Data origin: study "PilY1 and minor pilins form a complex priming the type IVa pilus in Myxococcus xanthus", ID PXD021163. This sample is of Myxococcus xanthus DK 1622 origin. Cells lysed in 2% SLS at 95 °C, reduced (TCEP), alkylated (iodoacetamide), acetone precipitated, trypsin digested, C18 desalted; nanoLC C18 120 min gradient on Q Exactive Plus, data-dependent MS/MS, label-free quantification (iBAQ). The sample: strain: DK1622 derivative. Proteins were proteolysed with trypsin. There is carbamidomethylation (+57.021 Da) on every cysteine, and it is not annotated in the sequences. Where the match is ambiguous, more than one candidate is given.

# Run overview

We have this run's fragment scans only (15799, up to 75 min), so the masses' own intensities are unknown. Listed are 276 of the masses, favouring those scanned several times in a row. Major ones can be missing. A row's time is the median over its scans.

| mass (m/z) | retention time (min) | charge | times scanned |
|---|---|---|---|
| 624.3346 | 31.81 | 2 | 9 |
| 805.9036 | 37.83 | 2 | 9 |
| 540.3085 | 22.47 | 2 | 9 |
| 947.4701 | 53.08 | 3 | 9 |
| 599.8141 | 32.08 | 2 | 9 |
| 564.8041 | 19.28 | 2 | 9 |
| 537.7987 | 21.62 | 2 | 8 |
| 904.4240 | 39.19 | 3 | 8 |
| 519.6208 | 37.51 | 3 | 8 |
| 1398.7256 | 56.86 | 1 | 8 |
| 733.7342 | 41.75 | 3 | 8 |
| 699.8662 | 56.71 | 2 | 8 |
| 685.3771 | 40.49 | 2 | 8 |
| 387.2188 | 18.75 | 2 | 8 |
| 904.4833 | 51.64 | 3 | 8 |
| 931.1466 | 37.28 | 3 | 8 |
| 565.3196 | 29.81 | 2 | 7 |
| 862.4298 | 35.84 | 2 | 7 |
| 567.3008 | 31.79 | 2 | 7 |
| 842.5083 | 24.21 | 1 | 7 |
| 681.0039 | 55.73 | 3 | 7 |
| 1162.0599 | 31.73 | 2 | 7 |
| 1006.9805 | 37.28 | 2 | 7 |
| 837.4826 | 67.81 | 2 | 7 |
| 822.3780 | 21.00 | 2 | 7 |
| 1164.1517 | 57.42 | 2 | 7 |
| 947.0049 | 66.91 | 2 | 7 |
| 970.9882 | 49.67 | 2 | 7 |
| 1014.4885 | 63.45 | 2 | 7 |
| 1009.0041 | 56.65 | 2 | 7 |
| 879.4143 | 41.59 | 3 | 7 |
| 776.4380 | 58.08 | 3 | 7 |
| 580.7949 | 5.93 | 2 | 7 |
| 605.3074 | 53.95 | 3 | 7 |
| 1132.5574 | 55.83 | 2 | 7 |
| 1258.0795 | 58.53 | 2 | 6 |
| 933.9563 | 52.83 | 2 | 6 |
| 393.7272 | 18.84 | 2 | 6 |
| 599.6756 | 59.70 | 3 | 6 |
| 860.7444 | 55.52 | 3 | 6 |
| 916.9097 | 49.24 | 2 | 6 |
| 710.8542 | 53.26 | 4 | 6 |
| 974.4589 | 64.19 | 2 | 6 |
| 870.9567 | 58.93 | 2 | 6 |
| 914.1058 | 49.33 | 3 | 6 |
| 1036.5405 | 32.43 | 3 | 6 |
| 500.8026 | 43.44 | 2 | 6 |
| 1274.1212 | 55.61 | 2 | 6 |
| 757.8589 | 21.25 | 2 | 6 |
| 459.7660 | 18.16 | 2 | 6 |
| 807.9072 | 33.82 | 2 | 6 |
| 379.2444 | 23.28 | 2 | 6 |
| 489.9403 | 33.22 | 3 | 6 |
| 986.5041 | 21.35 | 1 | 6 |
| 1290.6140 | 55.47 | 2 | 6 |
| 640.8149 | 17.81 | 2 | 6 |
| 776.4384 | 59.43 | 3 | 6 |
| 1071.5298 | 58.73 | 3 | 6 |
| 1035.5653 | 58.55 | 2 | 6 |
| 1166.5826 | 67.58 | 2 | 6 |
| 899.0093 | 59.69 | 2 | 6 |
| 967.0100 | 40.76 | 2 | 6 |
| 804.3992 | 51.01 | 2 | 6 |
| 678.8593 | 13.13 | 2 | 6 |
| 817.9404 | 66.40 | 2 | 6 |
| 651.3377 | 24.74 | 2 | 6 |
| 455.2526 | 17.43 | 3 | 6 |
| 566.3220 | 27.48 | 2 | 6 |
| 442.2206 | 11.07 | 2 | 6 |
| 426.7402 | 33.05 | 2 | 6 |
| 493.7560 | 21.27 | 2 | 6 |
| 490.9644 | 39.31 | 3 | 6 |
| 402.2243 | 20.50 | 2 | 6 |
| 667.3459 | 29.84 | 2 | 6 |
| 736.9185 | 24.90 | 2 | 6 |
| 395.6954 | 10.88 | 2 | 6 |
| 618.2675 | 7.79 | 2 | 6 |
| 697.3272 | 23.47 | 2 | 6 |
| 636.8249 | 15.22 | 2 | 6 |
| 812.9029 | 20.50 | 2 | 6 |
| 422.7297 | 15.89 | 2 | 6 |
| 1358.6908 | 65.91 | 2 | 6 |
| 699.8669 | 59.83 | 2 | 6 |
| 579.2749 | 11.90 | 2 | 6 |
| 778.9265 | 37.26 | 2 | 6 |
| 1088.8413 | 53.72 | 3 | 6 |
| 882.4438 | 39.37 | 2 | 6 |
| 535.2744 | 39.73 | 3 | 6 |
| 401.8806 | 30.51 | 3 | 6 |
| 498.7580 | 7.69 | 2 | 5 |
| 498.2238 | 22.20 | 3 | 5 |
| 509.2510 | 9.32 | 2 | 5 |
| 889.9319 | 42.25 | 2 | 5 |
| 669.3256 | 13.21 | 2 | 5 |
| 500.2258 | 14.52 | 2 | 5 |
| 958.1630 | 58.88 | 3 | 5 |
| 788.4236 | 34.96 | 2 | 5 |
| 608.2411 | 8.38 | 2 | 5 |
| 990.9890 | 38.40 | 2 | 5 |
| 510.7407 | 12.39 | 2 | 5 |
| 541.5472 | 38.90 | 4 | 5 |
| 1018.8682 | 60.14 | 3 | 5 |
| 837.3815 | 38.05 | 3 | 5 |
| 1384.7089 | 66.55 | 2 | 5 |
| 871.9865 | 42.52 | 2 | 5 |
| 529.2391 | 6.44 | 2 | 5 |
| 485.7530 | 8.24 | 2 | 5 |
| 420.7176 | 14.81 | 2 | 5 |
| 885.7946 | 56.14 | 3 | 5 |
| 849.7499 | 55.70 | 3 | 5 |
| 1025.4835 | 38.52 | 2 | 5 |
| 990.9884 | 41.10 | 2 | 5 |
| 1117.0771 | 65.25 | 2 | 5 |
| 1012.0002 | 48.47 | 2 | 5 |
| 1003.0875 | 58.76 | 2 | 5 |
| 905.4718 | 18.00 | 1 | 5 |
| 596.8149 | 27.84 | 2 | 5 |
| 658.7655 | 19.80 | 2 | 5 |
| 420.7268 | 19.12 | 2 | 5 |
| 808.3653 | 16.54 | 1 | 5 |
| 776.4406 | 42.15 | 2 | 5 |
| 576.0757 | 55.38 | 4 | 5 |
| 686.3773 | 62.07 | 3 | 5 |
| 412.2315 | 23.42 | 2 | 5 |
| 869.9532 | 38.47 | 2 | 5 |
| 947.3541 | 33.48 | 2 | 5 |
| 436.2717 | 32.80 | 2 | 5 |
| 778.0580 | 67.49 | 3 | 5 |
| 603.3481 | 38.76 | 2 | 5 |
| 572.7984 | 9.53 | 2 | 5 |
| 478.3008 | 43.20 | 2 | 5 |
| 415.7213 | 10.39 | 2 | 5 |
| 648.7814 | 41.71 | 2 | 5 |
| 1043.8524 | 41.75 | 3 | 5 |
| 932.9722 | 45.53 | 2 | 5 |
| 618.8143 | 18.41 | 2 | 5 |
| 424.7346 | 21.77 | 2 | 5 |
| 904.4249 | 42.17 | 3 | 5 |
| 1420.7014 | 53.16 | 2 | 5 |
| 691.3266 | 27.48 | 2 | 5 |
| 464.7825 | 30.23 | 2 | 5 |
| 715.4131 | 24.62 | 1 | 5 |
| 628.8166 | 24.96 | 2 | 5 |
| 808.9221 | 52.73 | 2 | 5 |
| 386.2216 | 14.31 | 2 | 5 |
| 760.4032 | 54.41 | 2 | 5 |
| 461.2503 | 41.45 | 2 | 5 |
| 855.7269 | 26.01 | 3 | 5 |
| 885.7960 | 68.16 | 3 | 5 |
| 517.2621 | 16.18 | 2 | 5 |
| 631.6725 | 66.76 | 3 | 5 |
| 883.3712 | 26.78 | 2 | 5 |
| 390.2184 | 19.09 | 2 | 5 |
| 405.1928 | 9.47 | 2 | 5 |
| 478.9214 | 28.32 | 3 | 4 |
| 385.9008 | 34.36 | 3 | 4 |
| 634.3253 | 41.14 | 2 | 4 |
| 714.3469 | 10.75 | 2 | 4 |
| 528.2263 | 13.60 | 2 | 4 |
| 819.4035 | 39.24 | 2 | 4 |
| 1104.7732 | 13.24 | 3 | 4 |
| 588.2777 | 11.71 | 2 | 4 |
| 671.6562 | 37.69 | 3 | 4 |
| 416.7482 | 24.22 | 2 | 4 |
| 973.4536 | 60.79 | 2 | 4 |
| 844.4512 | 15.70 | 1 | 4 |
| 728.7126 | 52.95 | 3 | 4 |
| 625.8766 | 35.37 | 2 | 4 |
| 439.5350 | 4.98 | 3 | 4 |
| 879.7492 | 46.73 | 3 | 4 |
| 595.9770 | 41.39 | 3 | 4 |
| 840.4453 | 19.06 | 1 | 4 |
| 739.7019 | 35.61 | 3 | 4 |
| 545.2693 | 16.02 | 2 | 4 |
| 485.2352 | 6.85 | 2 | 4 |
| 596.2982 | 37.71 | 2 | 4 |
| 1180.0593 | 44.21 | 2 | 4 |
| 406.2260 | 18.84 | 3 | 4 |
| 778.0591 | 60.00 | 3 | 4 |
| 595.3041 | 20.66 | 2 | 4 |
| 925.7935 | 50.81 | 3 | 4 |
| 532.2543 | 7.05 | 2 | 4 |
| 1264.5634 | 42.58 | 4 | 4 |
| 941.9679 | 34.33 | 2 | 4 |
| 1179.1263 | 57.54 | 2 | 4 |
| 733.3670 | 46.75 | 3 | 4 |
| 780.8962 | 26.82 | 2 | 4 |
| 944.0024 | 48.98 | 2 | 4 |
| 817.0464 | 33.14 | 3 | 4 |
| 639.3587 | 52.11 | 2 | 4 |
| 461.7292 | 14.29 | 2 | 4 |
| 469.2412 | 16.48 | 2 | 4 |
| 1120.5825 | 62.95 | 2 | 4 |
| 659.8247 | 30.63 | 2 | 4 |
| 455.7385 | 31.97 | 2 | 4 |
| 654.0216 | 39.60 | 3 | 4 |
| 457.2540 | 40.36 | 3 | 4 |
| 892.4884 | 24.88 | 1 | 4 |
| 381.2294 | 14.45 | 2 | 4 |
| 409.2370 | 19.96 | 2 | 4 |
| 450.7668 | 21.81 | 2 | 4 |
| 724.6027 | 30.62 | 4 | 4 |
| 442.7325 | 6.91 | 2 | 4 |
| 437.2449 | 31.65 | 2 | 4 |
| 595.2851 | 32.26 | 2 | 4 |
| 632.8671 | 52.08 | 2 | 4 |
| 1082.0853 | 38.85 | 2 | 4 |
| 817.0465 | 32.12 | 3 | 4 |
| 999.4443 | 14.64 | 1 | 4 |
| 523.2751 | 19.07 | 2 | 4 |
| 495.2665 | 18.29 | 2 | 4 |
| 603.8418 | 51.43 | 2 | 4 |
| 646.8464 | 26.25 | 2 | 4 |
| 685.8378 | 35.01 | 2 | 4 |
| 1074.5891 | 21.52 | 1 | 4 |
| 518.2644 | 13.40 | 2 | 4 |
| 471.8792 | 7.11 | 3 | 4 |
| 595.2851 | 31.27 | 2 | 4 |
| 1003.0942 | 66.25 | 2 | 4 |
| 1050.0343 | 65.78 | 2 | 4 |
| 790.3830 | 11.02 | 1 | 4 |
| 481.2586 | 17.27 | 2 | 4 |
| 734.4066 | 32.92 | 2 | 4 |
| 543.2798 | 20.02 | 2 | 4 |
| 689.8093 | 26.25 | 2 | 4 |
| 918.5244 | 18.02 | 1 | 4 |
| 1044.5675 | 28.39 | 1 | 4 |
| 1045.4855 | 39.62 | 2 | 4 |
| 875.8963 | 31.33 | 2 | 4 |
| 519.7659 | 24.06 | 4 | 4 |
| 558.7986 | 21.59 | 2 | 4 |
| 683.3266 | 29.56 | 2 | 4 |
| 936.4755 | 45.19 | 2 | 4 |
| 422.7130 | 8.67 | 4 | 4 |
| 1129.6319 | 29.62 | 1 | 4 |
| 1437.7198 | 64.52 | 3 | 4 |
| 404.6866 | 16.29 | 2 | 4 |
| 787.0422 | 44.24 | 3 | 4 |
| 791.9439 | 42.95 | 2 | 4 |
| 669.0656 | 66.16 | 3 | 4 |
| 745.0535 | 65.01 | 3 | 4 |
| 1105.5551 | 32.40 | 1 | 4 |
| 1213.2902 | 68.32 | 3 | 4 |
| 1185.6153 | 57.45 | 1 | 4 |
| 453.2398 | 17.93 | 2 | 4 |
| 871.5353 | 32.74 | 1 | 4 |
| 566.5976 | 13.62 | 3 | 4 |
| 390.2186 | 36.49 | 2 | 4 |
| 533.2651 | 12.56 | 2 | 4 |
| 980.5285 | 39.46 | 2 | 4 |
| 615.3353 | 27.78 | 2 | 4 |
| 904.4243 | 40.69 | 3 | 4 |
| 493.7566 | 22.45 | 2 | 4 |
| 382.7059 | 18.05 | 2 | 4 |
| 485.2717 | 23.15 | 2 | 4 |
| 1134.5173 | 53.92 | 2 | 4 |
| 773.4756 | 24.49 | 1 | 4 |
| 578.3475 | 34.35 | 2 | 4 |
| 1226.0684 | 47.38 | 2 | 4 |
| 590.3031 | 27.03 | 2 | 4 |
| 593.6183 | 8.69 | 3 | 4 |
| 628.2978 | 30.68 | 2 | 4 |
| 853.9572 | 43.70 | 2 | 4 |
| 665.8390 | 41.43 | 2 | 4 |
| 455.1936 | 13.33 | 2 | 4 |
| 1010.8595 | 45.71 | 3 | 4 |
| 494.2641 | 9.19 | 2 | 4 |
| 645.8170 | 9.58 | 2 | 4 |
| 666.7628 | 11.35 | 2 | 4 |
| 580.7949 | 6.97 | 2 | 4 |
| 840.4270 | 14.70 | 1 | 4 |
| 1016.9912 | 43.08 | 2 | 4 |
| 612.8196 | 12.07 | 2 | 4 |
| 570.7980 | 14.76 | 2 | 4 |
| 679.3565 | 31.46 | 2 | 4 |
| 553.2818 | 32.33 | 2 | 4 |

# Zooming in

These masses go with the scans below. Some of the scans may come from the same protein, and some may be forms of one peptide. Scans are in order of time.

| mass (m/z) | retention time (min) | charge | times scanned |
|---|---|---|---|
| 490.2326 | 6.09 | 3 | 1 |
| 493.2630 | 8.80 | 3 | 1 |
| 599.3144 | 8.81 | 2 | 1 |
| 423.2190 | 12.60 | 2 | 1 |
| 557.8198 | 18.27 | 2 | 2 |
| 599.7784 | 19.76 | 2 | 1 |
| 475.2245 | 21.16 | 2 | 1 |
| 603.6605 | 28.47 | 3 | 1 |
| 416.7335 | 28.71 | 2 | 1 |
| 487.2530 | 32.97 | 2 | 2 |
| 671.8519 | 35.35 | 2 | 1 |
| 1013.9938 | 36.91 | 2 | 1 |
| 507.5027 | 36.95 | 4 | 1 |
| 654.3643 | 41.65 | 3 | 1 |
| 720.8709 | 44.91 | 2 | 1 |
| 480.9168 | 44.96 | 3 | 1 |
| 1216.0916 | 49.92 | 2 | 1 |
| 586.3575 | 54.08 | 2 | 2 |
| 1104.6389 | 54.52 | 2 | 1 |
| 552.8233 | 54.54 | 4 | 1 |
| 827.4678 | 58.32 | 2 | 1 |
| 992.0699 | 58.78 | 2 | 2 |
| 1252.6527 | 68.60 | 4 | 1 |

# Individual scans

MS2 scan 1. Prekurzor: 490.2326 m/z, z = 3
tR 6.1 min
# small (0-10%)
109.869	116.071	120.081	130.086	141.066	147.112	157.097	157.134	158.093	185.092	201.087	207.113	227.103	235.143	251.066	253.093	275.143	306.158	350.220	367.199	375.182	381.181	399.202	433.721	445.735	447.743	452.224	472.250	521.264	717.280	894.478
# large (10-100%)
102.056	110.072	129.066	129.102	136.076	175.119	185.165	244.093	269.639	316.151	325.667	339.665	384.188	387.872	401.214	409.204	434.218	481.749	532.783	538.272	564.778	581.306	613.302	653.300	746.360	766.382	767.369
Putative peptide: GADPSM[+15.9949]KIDHPER - 0.99
Ion assignments: 175.119 y(1) +R; 401.214 y(3) +PE; 538.272 y(4) +H; 269.639 y(4)(2+); 653.300 y(5) +D; 766.382 y(6) +I; 894.478 y(7) +K; 447.743 y(7)(2+); 521.264 y(8)(2+) +M[+15.9949]; 564.778 y(9)(2+) +S; 613.302 y(10)(2+) +P; 409.204 y(10)(3+); 129.066 b(2) +GA; 244.093 b(3) +D; 158.093 y(1)-NH3; 384.188 y(3)-NH3; 375.182 y(6)-NH3(2+); 581.306 y(10)-CH4SO(2+); 157.097 int. PS-CO; 185.092 int. PS; 227.103 int. PE; 253.093 int. DH; 102.056 imm. E; 110.072 imm. H

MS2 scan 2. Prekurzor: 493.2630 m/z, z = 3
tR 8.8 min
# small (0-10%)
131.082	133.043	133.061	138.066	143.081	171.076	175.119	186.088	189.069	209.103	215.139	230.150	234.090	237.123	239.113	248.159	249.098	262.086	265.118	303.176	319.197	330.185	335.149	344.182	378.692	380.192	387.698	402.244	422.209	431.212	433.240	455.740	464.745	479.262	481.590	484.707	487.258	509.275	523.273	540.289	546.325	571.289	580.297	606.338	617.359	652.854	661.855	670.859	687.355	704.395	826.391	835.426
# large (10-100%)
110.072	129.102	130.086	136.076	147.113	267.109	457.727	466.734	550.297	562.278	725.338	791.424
Putative peptide: HELVAHSSAINATK - 0.99
Ion assignments: 147.113 y(1) +K; 248.159 y(2) +T; 319.197 y(3) +A; 433.240 y(4) +N; 546.325 y(5) +I; 617.359 y(6) +A; 704.395 y(7) +S; 791.424 y(8) +S; 464.745 y(9)(2+) +H; 606.338 y(12)(2+) +LVA; 670.859 y(13)(2+) +E; 267.109 b(2) +HE; 380.192 b(3) +L; 479.262 b(4) +V; 550.297 b(5) +A; 687.355 b(6) +H; 344.182 b(6)(2+); 387.698 b(7)(2+) +S; 431.212 b(8)(2+) +S; 466.734 b(9)(2+) +A; 523.273 b(10)(2+) +I; 580.297 b(11)(2+) +N; 129.102 y(1)-H2O; 130.086 y(1)-NH3; 230.150 y(2)-H2O; 455.740 y(9)-H2O(2+); 661.855 y(13)-H2O(2+); 249.098 b(2)-H2O; 378.692 b(7)-H2O(2+); 422.209 b(8)-H2O(2+); 457.727 b(9)-H2O(2+); 571.289 b(11)-H2O(2+); 239.113 a(2); 487.258 prec-H2O(3+); 186.088 int. NA; 209.103 int. AH; 110.072 imm. H
Probable co-eluting peptide: CTYCVQR (2+, m/z 493.71): 175.119 y(1); 262.086 b(2); 303.176 y(2); 402.244 y(3); 562.278 y(4); 725.338 y(5); 826.391 y(6)

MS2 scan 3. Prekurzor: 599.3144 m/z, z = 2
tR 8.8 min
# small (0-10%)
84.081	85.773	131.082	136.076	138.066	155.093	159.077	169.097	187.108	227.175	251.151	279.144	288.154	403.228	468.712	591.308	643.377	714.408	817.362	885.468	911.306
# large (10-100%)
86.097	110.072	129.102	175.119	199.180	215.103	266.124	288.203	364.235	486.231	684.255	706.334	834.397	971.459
Putative peptide: IIHQDSTDIR - 0.99
Ion assignments: 175.119 y(1) +R; 288.203 y(2) +I; 403.228 y(3) +D; 591.308 y(5) +ST; 706.334 y(6) +D; 834.397 y(7) +Q; 971.459 y(8) +H; 486.231 y(8)(2+); 227.175 b(2) +II; 364.235 b(3) +H; 817.362 y(7)-NH3; 199.180 a(2); 251.151 int. IH; 266.124 int. HQ; 86.097 imm. L/I; 110.072 imm. H

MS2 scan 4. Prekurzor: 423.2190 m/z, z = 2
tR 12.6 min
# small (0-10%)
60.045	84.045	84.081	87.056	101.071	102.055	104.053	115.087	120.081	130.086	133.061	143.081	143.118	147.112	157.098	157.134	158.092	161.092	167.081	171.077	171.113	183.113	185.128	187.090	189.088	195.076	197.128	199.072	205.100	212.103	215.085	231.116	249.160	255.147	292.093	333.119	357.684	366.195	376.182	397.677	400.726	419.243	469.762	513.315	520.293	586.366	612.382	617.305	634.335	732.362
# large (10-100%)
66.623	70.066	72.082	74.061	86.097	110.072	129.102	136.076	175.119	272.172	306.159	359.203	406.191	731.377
Putative peptide: NPNTLMR - 0.99
Ion assignments: 175.119 y(1) +R; 306.159 y(2) +M; 419.243 y(3) +L; 520.293 y(4) +T; 634.335 y(5) +N; 366.195 y(6)(2+) +P; 212.103 b(2) +NP; 158.092 y(1)-NH3; 617.305 y(5)-NH3; 357.684 y(6)-NH3(2+); 195.076 b(2)-NH3; 87.056 a(1); 70.066 imm. P; 74.061 imm. T; 86.097 imm. L/I; 104.053 imm. M

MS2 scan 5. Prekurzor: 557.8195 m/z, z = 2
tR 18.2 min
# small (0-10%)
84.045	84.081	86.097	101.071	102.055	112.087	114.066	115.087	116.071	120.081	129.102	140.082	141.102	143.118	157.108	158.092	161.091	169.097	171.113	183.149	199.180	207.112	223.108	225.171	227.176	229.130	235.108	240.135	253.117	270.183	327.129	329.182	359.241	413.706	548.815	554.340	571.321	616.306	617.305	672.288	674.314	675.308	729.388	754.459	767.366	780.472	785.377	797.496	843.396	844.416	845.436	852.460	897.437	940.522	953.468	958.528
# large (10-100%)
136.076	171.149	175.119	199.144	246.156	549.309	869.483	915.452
Putative peptide: RLGVQLSDAR - 0.99
Ion assignments: 175.119 y(1) +R; 246.156 y(2) +A; 958.528 y(9); 554.340 b(5); 754.459 b(7) +LS; 869.483 b(8) +D; 940.522 b(9) +A; 157.108 y(1)-H2O; 158.092 y(1)-NH3; 229.130 y(2)-NH3; 852.460 b(8)-NH3; 548.815 prec-H2O(2+); 549.309 prec-NH3(2+); 143.118 int. LG-CO; 171.113 int. LG; 270.183 int. LGV; 329.182 int. QLS; 84.045 imm. Q-NH3; 86.097 imm. L/I; 101.071 imm. Q; 112.087 imm. R-NH3

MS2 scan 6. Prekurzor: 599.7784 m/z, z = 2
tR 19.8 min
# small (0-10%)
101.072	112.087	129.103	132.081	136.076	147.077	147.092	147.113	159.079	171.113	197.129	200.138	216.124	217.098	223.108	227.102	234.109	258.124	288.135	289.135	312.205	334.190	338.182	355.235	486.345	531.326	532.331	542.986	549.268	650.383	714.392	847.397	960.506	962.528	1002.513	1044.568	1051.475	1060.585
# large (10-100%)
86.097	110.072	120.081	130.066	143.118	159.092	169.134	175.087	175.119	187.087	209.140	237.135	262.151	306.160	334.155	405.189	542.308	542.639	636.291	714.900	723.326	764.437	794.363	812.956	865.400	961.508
Putative peptide: FWAASSGTESR - 0.99
Ion assignments: 175.119 y(1) +R; 262.151 y(2) +S; 549.268 y(5) +GTE; 636.291 y(6) +S; 723.326 y(7) +S; 794.363 y(8) +A; 865.400 y(9) +A; 1051.475 y(10) +W; 334.155 b(2) +FW; 405.189 b(3) +A; 847.397 y(9)-H2O; 306.160 a(2); 258.124 int. WA; 112.087 imm. R-NH3; 120.081 imm. F; 159.092 imm. W

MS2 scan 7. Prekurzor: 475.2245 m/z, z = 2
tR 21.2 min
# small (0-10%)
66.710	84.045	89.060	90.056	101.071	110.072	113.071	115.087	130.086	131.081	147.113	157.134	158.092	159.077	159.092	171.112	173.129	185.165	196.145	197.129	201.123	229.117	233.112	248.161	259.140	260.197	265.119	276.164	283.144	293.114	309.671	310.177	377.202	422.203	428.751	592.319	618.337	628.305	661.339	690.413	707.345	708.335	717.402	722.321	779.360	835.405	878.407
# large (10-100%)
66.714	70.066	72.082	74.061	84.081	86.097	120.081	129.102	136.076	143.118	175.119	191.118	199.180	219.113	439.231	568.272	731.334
Putative peptide: AFYEYTR - 0.99
Ion assignments: 175.119 y(1) +R; 276.164 y(2) +T; 439.231 y(3) +Y; 568.272 y(4) +E; 731.334 y(5) +Y; 878.407 y(6) +F; 219.113 b(2) +AF; 158.092 y(1)-NH3; 259.140 y(2)-NH3; 422.203 y(3)-NH3; 191.118 a(2); 265.119 int. YT; 293.114 int. YE; 74.061 imm. T; 84.045 imm. E-H2O; 120.081 imm. F; 136.076 imm. Y

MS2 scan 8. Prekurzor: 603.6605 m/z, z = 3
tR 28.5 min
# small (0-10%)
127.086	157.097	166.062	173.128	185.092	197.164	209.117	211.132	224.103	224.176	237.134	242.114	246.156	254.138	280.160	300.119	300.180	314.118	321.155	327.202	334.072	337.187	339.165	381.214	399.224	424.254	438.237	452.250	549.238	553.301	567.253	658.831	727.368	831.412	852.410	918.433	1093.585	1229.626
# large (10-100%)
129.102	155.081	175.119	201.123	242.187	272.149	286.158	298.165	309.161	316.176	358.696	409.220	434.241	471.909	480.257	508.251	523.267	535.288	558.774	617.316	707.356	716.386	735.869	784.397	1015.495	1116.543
Putative peptide: KLPGPSLTPSDVHAYAR - 0.99
Ion assignments: 175.119 y(1) +R; 246.156 y(2) +A; 409.220 y(3) +Y; 480.257 y(4) +A; 617.316 y(5) +H; 309.161 y(5)(2+); 716.386 y(6) +V; 358.696 y(6)(2+); 831.412 y(7) +D; 1015.495 y(9) +PS; 508.251 y(9)(2+); 1116.543 y(10) +T; 558.774 y(10)(2+); 1229.626 y(11) +L; 658.831 y(12)(2+) +S; 707.356 y(13)(2+) +P; 735.869 y(14)(2+) +G; 784.397 y(15)(2+) +P; 523.267 y(15)(3+); 242.187 b(2) +KL; 1093.585 b(11); 224.176 b(2)-H2O; 127.086 int. PG-CO; 155.081 int. PG; 157.097 int. PS-CO; 173.128 int. SL-CO; 185.092 int. PS; 201.123 int. SL; 224.103 int. GPS-H2O; 237.134 int. VH; 242.114 int. GPS; 300.119 int. PSD; 339.165 int. PGPS; 399.224 int. PSLT; 452.250 int. PGPSL; 553.301 int. PGPSLT

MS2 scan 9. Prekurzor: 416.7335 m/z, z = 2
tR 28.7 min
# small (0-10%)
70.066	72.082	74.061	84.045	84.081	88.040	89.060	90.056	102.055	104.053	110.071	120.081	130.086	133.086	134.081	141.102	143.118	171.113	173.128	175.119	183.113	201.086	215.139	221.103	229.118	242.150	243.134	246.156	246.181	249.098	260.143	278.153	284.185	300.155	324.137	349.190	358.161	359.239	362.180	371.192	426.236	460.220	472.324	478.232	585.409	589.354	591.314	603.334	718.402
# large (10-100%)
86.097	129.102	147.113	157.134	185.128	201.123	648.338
Putative peptide: ALGLEAMK - 0.99
Ion assignments: 147.113 y(1) +K; 278.153 y(2) +M; 349.190 y(3) +A; 478.232 y(4) +E; 591.314 y(5) +L; 648.338 y(6) +G; 185.128 b(2) +AL; 242.150 b(3) +G; 129.102 y(1)-H2O; 130.086 y(1)-NH3; 260.143 y(2)-H2O; 460.220 y(4)-H2O; 157.134 a(2); 143.118 int. LG-CO; 171.113 int. LG; 201.086 int. EA; 215.139 int. LE-CO; 243.134 int. LE; 300.155 int. GLE; 371.192 int. GLEA; 84.045 imm. E-H2O; 84.081 imm. K-NH3; 86.097 imm. L/I; 102.055 imm. E; 104.053 imm. M

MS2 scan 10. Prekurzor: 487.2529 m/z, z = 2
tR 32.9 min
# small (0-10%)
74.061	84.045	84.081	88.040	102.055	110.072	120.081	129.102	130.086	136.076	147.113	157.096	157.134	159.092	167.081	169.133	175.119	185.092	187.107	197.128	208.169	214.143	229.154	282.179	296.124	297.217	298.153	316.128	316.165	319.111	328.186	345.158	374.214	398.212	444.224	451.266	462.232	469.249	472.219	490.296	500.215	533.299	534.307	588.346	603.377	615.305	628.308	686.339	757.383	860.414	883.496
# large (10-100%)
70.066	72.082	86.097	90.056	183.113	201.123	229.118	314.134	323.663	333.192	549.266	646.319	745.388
Putative peptide: LDVPSEWK - 0.99
Ion assignments: 147.113 y(1) +K; 333.192 y(2) +W; 462.232 y(3) +E; 549.266 y(4) +S; 646.319 y(5) +P; 323.663 y(5)(2+); 745.388 y(6) +V; 860.414 y(7) +D; 229.118 b(2) +LD; 328.186 b(3) +V; 129.102 y(1)-H2O; 130.086 y(1)-NH3; 316.165 y(2)-NH3; 444.224 y(3)-H2O; 628.308 y(5)-H2O; 201.123 a(2); 157.096 int. PS-CO; 167.081 int. PS-H2O; 169.133 int. VP-CO; 185.092 int. PS; 197.128 int. VP; 296.124 int. PSE-H2O; 314.134 int. PSE; 316.128 int. EW; 500.215 int. PSEW; 70.066 imm. P; 72.082 imm. V; 84.045 imm. E-H2O; 84.081 imm. K-NH3; 86.097 imm. L/I; 88.040 imm. D; 102.055 imm. E; 159.092 imm. W
Probable co-eluting peptide: TRELDAALTLAQR (3+, m/z 486.61): 175.119 y(1); 374.214 y(3); 588.346 y(5); 615.305 b(5); 757.383 b(7)

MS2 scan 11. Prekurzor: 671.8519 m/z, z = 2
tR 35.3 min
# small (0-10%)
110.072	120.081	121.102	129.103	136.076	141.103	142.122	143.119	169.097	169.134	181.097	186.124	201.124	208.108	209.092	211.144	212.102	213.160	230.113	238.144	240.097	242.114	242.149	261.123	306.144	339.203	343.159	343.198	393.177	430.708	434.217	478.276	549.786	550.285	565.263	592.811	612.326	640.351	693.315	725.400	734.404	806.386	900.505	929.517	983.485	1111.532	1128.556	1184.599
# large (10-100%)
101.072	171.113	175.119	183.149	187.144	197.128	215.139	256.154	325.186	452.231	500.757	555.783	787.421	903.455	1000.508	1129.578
Putative peptide: LTQPPLQMMQR - 0.99
Ion assignments: 175.119 y(1) +R; 434.217 y(3) +MQ; 565.263 y(4) +M; 693.315 y(5) +Q; 903.455 y(7) +PL; 452.231 y(7)(2+); 1000.508 y(8) +P; 500.757 y(8)(2+); 1128.556 y(9) +Q; 215.139 b(2) +LT; 343.198 b(3) +Q; 983.485 y(8)-NH3; 1111.532 y(9)-NH3; 197.128 b(2)-H2O; 325.186 b(3)-H2O; 187.144 a(2); 183.149 int. PL-CO; 211.144 int. PL; 212.102 int. TQ-H2O; 230.113 int. TQ; 242.149 int. LQ; 339.203 int. PLQ; 101.072 imm. Q

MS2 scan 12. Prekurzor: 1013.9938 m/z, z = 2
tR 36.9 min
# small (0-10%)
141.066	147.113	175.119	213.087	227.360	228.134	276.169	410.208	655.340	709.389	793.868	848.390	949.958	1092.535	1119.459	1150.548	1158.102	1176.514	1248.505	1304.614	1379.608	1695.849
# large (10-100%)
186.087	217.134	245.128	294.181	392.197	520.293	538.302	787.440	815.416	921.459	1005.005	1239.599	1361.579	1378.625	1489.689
Putative peptide: ANPDEASYRDELKPFFK - 0.99
Ion assignments: 147.113 y(1) +K; 294.181 y(2) +F; 538.302 y(4) +PF; 815.416 y(13)(2+); 921.459 y(15)(2+) +PD; 186.087 b(2) +AN; 1119.459 b(10); 1248.505 b(11) +E; 1361.579 b(12) +L; 1489.689 b(13) +K; 793.868 b(14)(2+) +P; 276.169 y(2)-H2O; 520.293 y(4)-H2O; 213.087 int. PD; 217.134 int. PF-CO; 245.128 int. PF; 392.197 int. PFF

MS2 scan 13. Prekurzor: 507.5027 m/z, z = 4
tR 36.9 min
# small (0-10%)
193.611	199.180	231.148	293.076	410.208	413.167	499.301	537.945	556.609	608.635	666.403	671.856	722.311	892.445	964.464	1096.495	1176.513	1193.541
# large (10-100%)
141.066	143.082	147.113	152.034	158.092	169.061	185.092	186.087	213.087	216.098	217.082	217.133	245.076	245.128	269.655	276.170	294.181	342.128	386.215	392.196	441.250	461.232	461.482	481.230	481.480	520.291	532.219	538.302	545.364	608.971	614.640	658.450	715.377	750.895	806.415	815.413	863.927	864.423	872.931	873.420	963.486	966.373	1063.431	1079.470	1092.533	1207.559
Same neutral mass as scan 12, at another charge and at about the same time. The peaks in common include that scan's b(2), y(1), y(2), y(4) and y(13)(2+).
Putative peptide: ANPDEASYRDELKPFFK - 0.99
Ion assignments: 147.113 y(1) +K; 294.181 y(2) +F; 441.250 y(3) +F; 538.302 y(4) +P; 269.655 y(4)(2+); 666.403 y(5) +K; 671.856 y(10)(2+); 715.377 y(11)(2+) +S; 750.895 y(12)(2+) +A; 815.413 y(13)(2+) +E; 872.931 y(14)(2+) +D; 614.640 y(15)(3+) +P; 461.232 y(15)(4+); 186.087 b(2) +AN; 276.170 y(2)-H2O; 520.291 y(4)-H2O; 806.415 y(13)-H2O(2+); 863.927 y(14)-H2O(2+); 864.423 y(14)-NH3(2+); 169.061 b(2)-NH3; 158.092 a(2); 185.092 int. PD-CO; 213.087 int. PD; 217.082 int. DE-CO; 217.133 int. PF-CO; 245.076 int. DE; 245.128 int. PF; 342.128 int. PDE; 392.196 int. PFF; 413.167 int. PDEA; 461.482 y(15)(4+) M+1

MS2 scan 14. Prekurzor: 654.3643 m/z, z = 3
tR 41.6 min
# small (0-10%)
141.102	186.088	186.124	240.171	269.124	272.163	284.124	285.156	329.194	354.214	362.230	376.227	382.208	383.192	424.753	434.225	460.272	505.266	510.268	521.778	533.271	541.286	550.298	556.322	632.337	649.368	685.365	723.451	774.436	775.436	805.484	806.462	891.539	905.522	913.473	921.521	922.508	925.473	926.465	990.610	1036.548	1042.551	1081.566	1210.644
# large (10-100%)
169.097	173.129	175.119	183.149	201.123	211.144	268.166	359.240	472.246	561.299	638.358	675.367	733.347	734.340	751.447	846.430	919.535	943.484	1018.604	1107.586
Putative peptide: LKGAPGNLPAVPLGDSDALR - 0.99
Ion assignments: 175.119 y(1) +R; 359.240 y(3) +AL; 561.299 y(5) +SD; 733.347 y(7) +GD; 846.430 y(8) +L; 943.484 y(9) +P; 472.246 y(9)(2+); 1042.551 y(10) +V; 521.778 y(10)(2+); 1210.644 y(12) +PA; 638.358 b(7); 751.447 b(8) +L; 376.227 b(8)(2+); 424.753 b(9)(2+) +P; 919.535 b(10) +A; 460.272 b(10)(2+); 1018.604 b(11) +V; 925.473 y(9)-H2O; 926.465 y(9)-NH3; 141.102 b(3)-H2O(2+); 723.451 a(8); 891.539 a(10); 990.610 a(11); 169.097 int. AP; 183.149 int. LP-CO; 186.124 int. KG; 211.144 int. LP; 268.166 int. PAV; 269.124 int. PGN; 285.156 int. GNL; 354.214 int. KGAP; 382.208 int. PGNL; 383.192 int. PLGD; 550.298 int. PGNLPA
Probable co-eluting peptide: TVANFVGLATGEK (2+, m/z 653.85): 201.123 b(2); 272.163 b(3); 434.225 y(4); 533.271 b(5); 632.337 b(6); 675.367 y(7); 774.436 y(8)

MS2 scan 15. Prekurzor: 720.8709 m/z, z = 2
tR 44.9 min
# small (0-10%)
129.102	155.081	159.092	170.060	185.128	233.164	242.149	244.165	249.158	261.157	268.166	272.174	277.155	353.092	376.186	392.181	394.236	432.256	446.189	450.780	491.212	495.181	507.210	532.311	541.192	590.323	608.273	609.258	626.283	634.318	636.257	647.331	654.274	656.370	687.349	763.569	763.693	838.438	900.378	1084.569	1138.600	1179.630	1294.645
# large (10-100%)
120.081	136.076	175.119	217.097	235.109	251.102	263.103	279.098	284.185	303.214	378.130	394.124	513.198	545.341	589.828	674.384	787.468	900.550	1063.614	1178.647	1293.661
Putative peptide: FDDYLLELEKR - 0.99
Ion assignments: 175.119 y(1) +R; 303.214 y(2) +K; 432.256 y(3) +E; 545.341 y(4) +L; 674.384 y(5) +E; 787.468 y(6) +L; 394.236 y(6)(2+); 900.550 y(7) +L; 450.780 y(7)(2+); 1063.614 y(8) +Y; 532.311 y(8)(2+); 1178.647 y(9) +D; 589.828 y(9)(2+); 1293.661 y(10) +D; 647.331 y(10)(2+); 263.103 b(2) +FD; 378.130 b(3) +D; 541.192 b(4) +Y; 654.274 b(5) +L; 656.370 y(5)-H2O; 235.109 a(2); 513.198 a(4); 626.283 a(5); 249.158 int. YL-CO; 251.102 int. DY-CO; 277.155 int. YL; 279.098 int. DY; 392.181 int. DYL; 394.124 int. DDY; 507.210 int. DDYL; 120.081 imm. F; 136.076 imm. Y

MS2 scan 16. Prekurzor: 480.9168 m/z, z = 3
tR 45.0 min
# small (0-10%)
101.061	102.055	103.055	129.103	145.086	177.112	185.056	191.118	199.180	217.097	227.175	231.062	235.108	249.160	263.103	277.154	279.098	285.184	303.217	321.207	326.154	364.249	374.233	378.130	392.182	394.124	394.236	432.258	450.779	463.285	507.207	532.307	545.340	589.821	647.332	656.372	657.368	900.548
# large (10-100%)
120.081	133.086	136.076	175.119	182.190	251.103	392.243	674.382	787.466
The same neutral mass as scan 15, at another charge and at about the same time. Shared peaks include scan 15's y(5), y(6), y(6)(2+), y(7), y(7)(2+), y(8)(2+), y(9)(2+) and y(10)(2+).
Putative peptide: FDDYLLELEKR - 0.99
Ion assignments: 175.119 y(1) +R; 303.217 y(2) +K; 432.258 y(3) +E; 545.340 y(4) +L; 674.382 y(5) +E; 787.466 y(6) +L; 394.236 y(6)(2+); 900.548 y(7) +L; 450.779 y(7)(2+); 532.307 y(8)(2+) +Y; 589.821 y(9)(2+) +D; 647.332 y(10)(2+) +D; 263.103 b(2) +FD; 378.130 b(3) +D; 656.372 y(5)-H2O; 235.108 a(2); 199.180 int. LL-CO; 227.175 int. LL; 231.062 int. DD; 249.160 int. YL-CO; 251.103 int. DY-CO; 277.154 int. YL; 279.098 int. DY; 392.182 int. DYL; 394.124 int. DDY; 507.207 int. DDYL; 102.055 imm. E; 120.081 imm. F; 136.076 imm. Y

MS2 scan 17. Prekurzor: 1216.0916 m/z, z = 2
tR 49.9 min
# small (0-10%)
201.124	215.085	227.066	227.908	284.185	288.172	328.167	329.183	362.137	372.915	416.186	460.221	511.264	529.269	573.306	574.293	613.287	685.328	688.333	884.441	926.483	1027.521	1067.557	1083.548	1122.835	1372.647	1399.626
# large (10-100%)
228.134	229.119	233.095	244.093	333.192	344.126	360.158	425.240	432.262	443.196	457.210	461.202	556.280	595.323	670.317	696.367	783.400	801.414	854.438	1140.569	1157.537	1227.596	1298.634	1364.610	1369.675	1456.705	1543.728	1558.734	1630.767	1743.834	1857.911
Putative peptide: VEMTINLSSSAASGGTAASTYVWK - 0.99
Ion assignments: 333.192 y(2) +WK; 432.262 y(3) +V; 595.323 y(4) +Y; 696.367 y(5) +T; 783.400 y(6) +S; 854.438 y(7) +A; 1083.548 y(10) +GTA; 1140.569 y(11) +G; 1227.596 y(12) +S; 1298.634 y(13) +A; 1369.675 y(14) +A; 1456.705 y(15) +S; 1543.728 y(16) +S; 1630.767 y(17) +S; 1743.834 y(18) +L; 1857.911 y(19) +N; 229.119 b(2) +VE; 360.158 b(3) +M; 461.202 b(4) +T; 574.293 b(5) +I; 688.333 b(6) +N; 801.414 b(7) +L; 1027.521 y(21)-H2O(2+); 1157.537 y(23)-H2O(2+); 443.196 b(4)-H2O; 556.280 b(5)-H2O; 670.317 b(6)-H2O; 201.124 a(2); 215.085 int. MT-H2O; 228.134 int. IN; 233.095 int. MT; 329.183 int. TIN; 344.126 int. EMT-H2O; 362.137 int. EMT; 460.221 int. MTIN

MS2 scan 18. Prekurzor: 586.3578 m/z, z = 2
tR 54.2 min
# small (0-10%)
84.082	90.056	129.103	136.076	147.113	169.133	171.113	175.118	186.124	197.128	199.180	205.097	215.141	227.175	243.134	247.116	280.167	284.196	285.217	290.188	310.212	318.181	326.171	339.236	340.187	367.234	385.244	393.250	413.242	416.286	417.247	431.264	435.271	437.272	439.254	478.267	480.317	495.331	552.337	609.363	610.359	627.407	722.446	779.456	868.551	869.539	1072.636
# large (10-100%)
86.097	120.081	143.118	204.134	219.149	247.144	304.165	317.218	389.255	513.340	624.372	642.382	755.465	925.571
Putative peptide: VFGIIEPVLGK - 0.99
Ion assignments: 147.113 y(1) +K; 204.134 y(2) +G; 317.218 y(3) +L; 416.286 y(4) +V; 513.340 y(5) +P; 642.382 y(6) +E; 755.465 y(7) +I; 868.551 y(8) +I; 925.571 y(9) +G; 1072.636 y(10) +F; 247.144 b(2) +VF; 304.165 b(3) +G; 417.247 b(4) +I; 129.103 y(1)-H2O; 186.124 y(2)-H2O; 624.372 y(6)-H2O; 219.149 a(2); 389.255 a(4); 143.118 int. GI-CO; 169.133 int. PV-CO; 171.113 int. GI; 197.128 int. PV; 199.180 int. II-CO; 205.097 int. FG; 215.141 int. IE-CO; 227.175 int. II; 243.134 int. IE; 284.196 int. GII; 310.212 int. PVL; 318.181 int. FGI; 326.171 int. EPV; 340.187 int. IEP; 367.234 int. PVLG; 413.242 int. GIIE; 431.264 int. FGII; 439.254 int. IEPV; 84.082 imm. K-NH3; 86.097 imm. L/I; 120.081 imm. F

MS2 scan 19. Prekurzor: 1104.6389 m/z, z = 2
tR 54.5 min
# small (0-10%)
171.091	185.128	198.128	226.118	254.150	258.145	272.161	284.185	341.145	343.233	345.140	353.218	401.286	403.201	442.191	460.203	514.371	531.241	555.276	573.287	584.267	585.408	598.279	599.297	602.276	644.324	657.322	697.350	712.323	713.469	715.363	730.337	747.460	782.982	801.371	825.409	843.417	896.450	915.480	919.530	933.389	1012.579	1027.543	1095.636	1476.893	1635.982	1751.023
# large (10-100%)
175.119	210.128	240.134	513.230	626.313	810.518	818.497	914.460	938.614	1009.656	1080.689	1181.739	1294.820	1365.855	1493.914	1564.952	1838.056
Putative peptide: IASVSDAAQALTAAKPGAALLLR - 0.99
Ion assignments: 175.119 y(1) +R; 401.286 y(3) +LL; 514.371 y(4) +L; 585.408 y(5) +A; 713.469 y(7) +GA; 810.518 y(8) +P; 938.614 y(9) +K; 1009.656 y(10) +A; 1080.689 y(11) +A; 1181.739 y(12) +T; 1294.820 y(13) +L; 1365.855 y(14) +A; 1493.914 y(15) +Q; 747.460 y(15)(2+); 1564.952 y(16) +A; 782.982 y(16)(2+); 1635.982 y(17) +A; 818.497 y(17)(2+); 1751.023 y(18) +D; 1838.056 y(19) +S; 919.530 y(19)(2+); 1012.579 y(21)(2+) +SV; 185.128 b(2) +IA; 272.161 b(3) +S; 573.287 b(6) +VSD; 644.324 b(7) +A; 715.363 b(8) +A; 843.417 b(9) +Q; 914.460 b(10) +A; 1027.543 b(11) +L; 1476.893 y(15)-NH3; 254.150 b(3)-H2O; 353.218 b(4)-H2O; 555.276 b(6)-H2O; 626.313 b(7)-H2O; 697.350 b(8)-H2O; 825.409 b(9)-H2O; 896.450 b(10)-H2O; 1095.636 prec-H2O(2+); 226.118 int. PGA; 240.134 int. ASV-H2O; 258.145 int. ASV; 345.140 int. SDAA

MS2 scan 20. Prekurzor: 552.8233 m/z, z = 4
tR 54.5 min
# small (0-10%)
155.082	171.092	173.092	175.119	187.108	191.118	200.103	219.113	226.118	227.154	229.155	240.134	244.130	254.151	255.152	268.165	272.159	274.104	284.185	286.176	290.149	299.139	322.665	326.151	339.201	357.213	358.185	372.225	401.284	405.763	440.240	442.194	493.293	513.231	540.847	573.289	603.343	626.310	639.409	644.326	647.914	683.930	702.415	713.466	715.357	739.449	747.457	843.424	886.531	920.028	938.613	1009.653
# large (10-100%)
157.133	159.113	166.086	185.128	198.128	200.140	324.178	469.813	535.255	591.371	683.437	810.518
The same neutral mass as scan 19, in a different charge state and at about the same time. The peaks in common include that scan's b(9), y(1), y(3), y(7), y(8), y(9), y(10) and y(15)(2+).
Putative peptide: IASVSDAAQALTAAKPGAALLLR - 0.99
Ion assignments: 175.119 y(1) +R; 401.284 y(3) +LL; 713.466 y(7); 810.518 y(8) +P; 405.763 y(8)(2+); 938.613 y(9) +K; 469.813 y(9)(2+); 1009.653 y(10) +A; 540.847 y(11)(2+) +A; 591.371 y(12)(2+) +T; 647.914 y(13)(2+) +L; 683.437 y(14)(2+) +A; 747.457 y(15)(2+) +Q; 185.128 b(2) +IA; 272.159 b(3) +S; 573.289 b(6) +VSD; 644.326 b(7) +A; 715.357 b(8) +A; 843.424 b(9) +Q; 254.151 b(3)-H2O; 626.310 b(7)-H2O; 157.133 a(2); 155.082 int. PG; 159.113 int. SV-CO; 173.092 int. TA; 187.108 int. SV; 200.103 int. AQ; 200.140 int. AK; 226.118 int. PGA; 244.130 int. TAA; 268.165 int. ALT-H2O; 274.104 int. SDA; 286.176 int. ALT; 357.213 int. ALTA; 372.225 int. TAAK

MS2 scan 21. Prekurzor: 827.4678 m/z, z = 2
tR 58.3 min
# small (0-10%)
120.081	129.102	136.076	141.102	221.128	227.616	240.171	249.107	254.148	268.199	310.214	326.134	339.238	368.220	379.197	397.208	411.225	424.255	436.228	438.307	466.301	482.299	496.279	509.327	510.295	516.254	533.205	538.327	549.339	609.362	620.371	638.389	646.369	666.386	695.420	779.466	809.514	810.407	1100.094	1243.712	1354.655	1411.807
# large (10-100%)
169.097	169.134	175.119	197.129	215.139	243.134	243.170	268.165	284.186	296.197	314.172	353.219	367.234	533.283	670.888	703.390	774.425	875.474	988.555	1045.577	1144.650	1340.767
Putative peptide: IEAPVVGLTAGLPGGFR - 0.99
Ion assignments: 175.119 y(1) +R; 436.228 y(4) +GGF; 533.283 y(5) +P; 646.369 y(6) +L; 703.390 y(7) +G; 774.425 y(8) +A; 875.474 y(9) +T; 988.555 y(10) +L; 1045.577 y(11) +G; 1144.650 y(12) +V; 1243.712 y(13) +V; 1340.767 y(14) +P; 670.888 y(14)(2+); 1411.807 y(15) +A; 243.134 b(2) +IE; 314.172 b(3) +A; 411.225 b(4) +P; 510.295 b(5) +V; 609.362 b(6) +V; 666.386 b(7) +G; 779.466 b(8) +L; 516.254 y(5)-NH3; 215.139 a(2); 482.299 a(5); 638.389 a(7); 141.102 int. AP-CO; 169.097 int. AP; 169.134 int. PV-CO; 197.129 int. PV; 268.165 int. APV; 296.197 int. PVV; 353.219 int. PVVG; 367.234 int. APVV; 397.208 int. EAPV; 466.301 int. PVVGL; 120.081 imm. F

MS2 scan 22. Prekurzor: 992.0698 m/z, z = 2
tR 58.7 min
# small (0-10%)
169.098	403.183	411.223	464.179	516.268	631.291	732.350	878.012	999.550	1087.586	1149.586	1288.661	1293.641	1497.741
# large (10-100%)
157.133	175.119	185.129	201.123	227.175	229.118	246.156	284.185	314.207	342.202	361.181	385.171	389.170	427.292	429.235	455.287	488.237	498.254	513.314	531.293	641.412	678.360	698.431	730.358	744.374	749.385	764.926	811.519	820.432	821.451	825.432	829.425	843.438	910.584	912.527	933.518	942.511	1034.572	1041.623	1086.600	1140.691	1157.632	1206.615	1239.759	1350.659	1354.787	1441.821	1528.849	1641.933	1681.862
Putative peptide: LDIISSDVVMVLGKPQIR - 0.99
Ion assignments: 175.119 y(1) +R; 513.314 y(4) +PQI; 641.412 y(5) +K; 698.431 y(6) +G; 811.519 y(7) +L; 910.584 y(8) +V; 1041.623 y(9) +M; 1140.691 y(10) +V; 1239.759 y(11) +V; 1354.787 y(12) +D; 1441.821 y(13) +S; 1528.849 y(14) +S; 764.926 y(14)(2+); 1641.933 y(15) +I; 878.012 y(16)(2+) +I; 229.118 b(2) +LD; 342.202 b(3) +I; 455.287 b(4) +I; 744.374 b(7) +SSD; 843.438 b(8) +V; 942.511 b(9) +V; 825.432 b(8)-H2O; 201.123 a(2); 314.207 a(3); 427.292 a(4); 227.175 int. II; 389.170 int. SSDV; 403.183 int. ISSD; 429.235 int. DIIS

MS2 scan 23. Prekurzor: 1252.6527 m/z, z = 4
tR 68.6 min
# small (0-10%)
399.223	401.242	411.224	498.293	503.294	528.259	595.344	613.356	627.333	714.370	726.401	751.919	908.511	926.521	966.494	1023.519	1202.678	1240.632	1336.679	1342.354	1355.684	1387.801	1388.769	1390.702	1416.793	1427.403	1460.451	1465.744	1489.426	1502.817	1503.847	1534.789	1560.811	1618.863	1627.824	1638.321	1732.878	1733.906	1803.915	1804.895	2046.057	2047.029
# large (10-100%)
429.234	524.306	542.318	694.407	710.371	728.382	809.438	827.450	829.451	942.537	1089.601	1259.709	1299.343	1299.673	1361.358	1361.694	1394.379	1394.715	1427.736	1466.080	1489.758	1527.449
Putative peptide: none found

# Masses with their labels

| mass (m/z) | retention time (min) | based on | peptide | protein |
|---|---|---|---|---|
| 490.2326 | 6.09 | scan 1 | GADPSM[+15.9949]KIDHPER | Uncharacterized protein (Q1D4U1) |
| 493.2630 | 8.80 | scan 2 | HELVAHSSAINATK | WD domain G-beta repeat protein (Q1D5U9) |
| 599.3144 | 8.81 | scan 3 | IIHQDSTDIR | WD domain G-beta repeat protein (Q1D5U9) |
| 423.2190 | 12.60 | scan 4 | NPNTLMR | Uncharacterized protein (Q1D5E0) |
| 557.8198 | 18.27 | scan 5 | RLGVQLSDAR | Protease DO family protein (Q1DDS8) |
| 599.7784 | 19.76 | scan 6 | FWAASSGTESR | WD domain G-beta repeat protein (Q1D5U9) |
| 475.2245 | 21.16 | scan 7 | AFYEYTR | Uncharacterized protein (Q1D4U1) |
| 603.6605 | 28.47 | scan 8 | KLPGPSLTPSDVHAYAR | glutathione transferase (Q1DCD9) |
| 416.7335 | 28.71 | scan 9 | ALGLEAMK | Protease DO family protein (Q1DDS8) |
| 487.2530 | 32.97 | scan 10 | LDVPSEWK | Uncharacterized protein (Q1D4U1) |
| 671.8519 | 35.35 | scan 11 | LTQPPLQMMQR | WD domain G-beta repeat protein (Q1D5U9) |
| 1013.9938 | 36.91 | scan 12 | ANPDEASYRDELKPFFK | Uncharacterized protein (Q1D4U1) |
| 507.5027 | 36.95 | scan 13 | ANPDEASYRDELKPFFK | Uncharacterized protein (Q1D4U1) |
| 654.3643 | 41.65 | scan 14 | LKGAPGNLPAVPLGDSDALR | Protease DO family protein (Q1DDS8) |
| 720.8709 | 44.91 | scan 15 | FDDYLLELEKR | Uncharacterized protein (Q1D4U1) |
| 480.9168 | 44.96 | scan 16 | FDDYLLELEKR | Uncharacterized protein (Q1D4U1) |
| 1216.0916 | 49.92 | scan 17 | VEMTINLSSSAASGGTAASTYVWK | Uncharacterized protein (Q1D4U1) |
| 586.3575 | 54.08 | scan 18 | VFGIIEPVLGK | glutathione transferase (Q1DCD9) |
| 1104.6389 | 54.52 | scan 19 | IASVSDAAQALTAAKPGAALLLR | Protease DO family protein (Q1DDS8) |
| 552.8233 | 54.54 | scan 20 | IASVSDAAQALTAAKPGAALLLR | Protease DO family protein (Q1DDS8) |
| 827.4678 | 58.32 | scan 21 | IEAPVVGLTAGLPGGFR | WD domain G-beta repeat protein (Q1D5U9) |
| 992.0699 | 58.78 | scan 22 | LDIISSDVVMVLGKPQIR | Uncharacterized protein (Q1D4U1) |
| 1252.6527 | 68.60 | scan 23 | unknown | - |

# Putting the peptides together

- Scans 1, 7, 10, 12, 13, 15, 16, 17 and 22: 7 peptides of Uncharacterized protein (MXAN_4157, Q1D4U1). These scans cover residues 79-95, 114-124, 139-145, 169-186, 232-244 and 270-301 of its 329 residues.
- Scans 2, 3, 6, 11 and 21: 5 peptides of WD domain G-beta repeat protein (MXAN_3792, Q1D5U9). These scans cover residues 10-26, 238-247, 315-325, 498-511 and 580-590 of its 799 residues.
- Scans 5, 9, 14, 19 and 20: 4 peptides of Protease DO family protein (MXAN_0934, Q1DDS8). These scans cover residues 182-201, 317-324, 416-425 and 459-481 of its 500 residues.
- Scans 8 and 18: 2 peptides of glutathione transferase (MXAN_1427, Q1DCD9). These scans cover residues 76-92 and 141-151 of its 208 residues.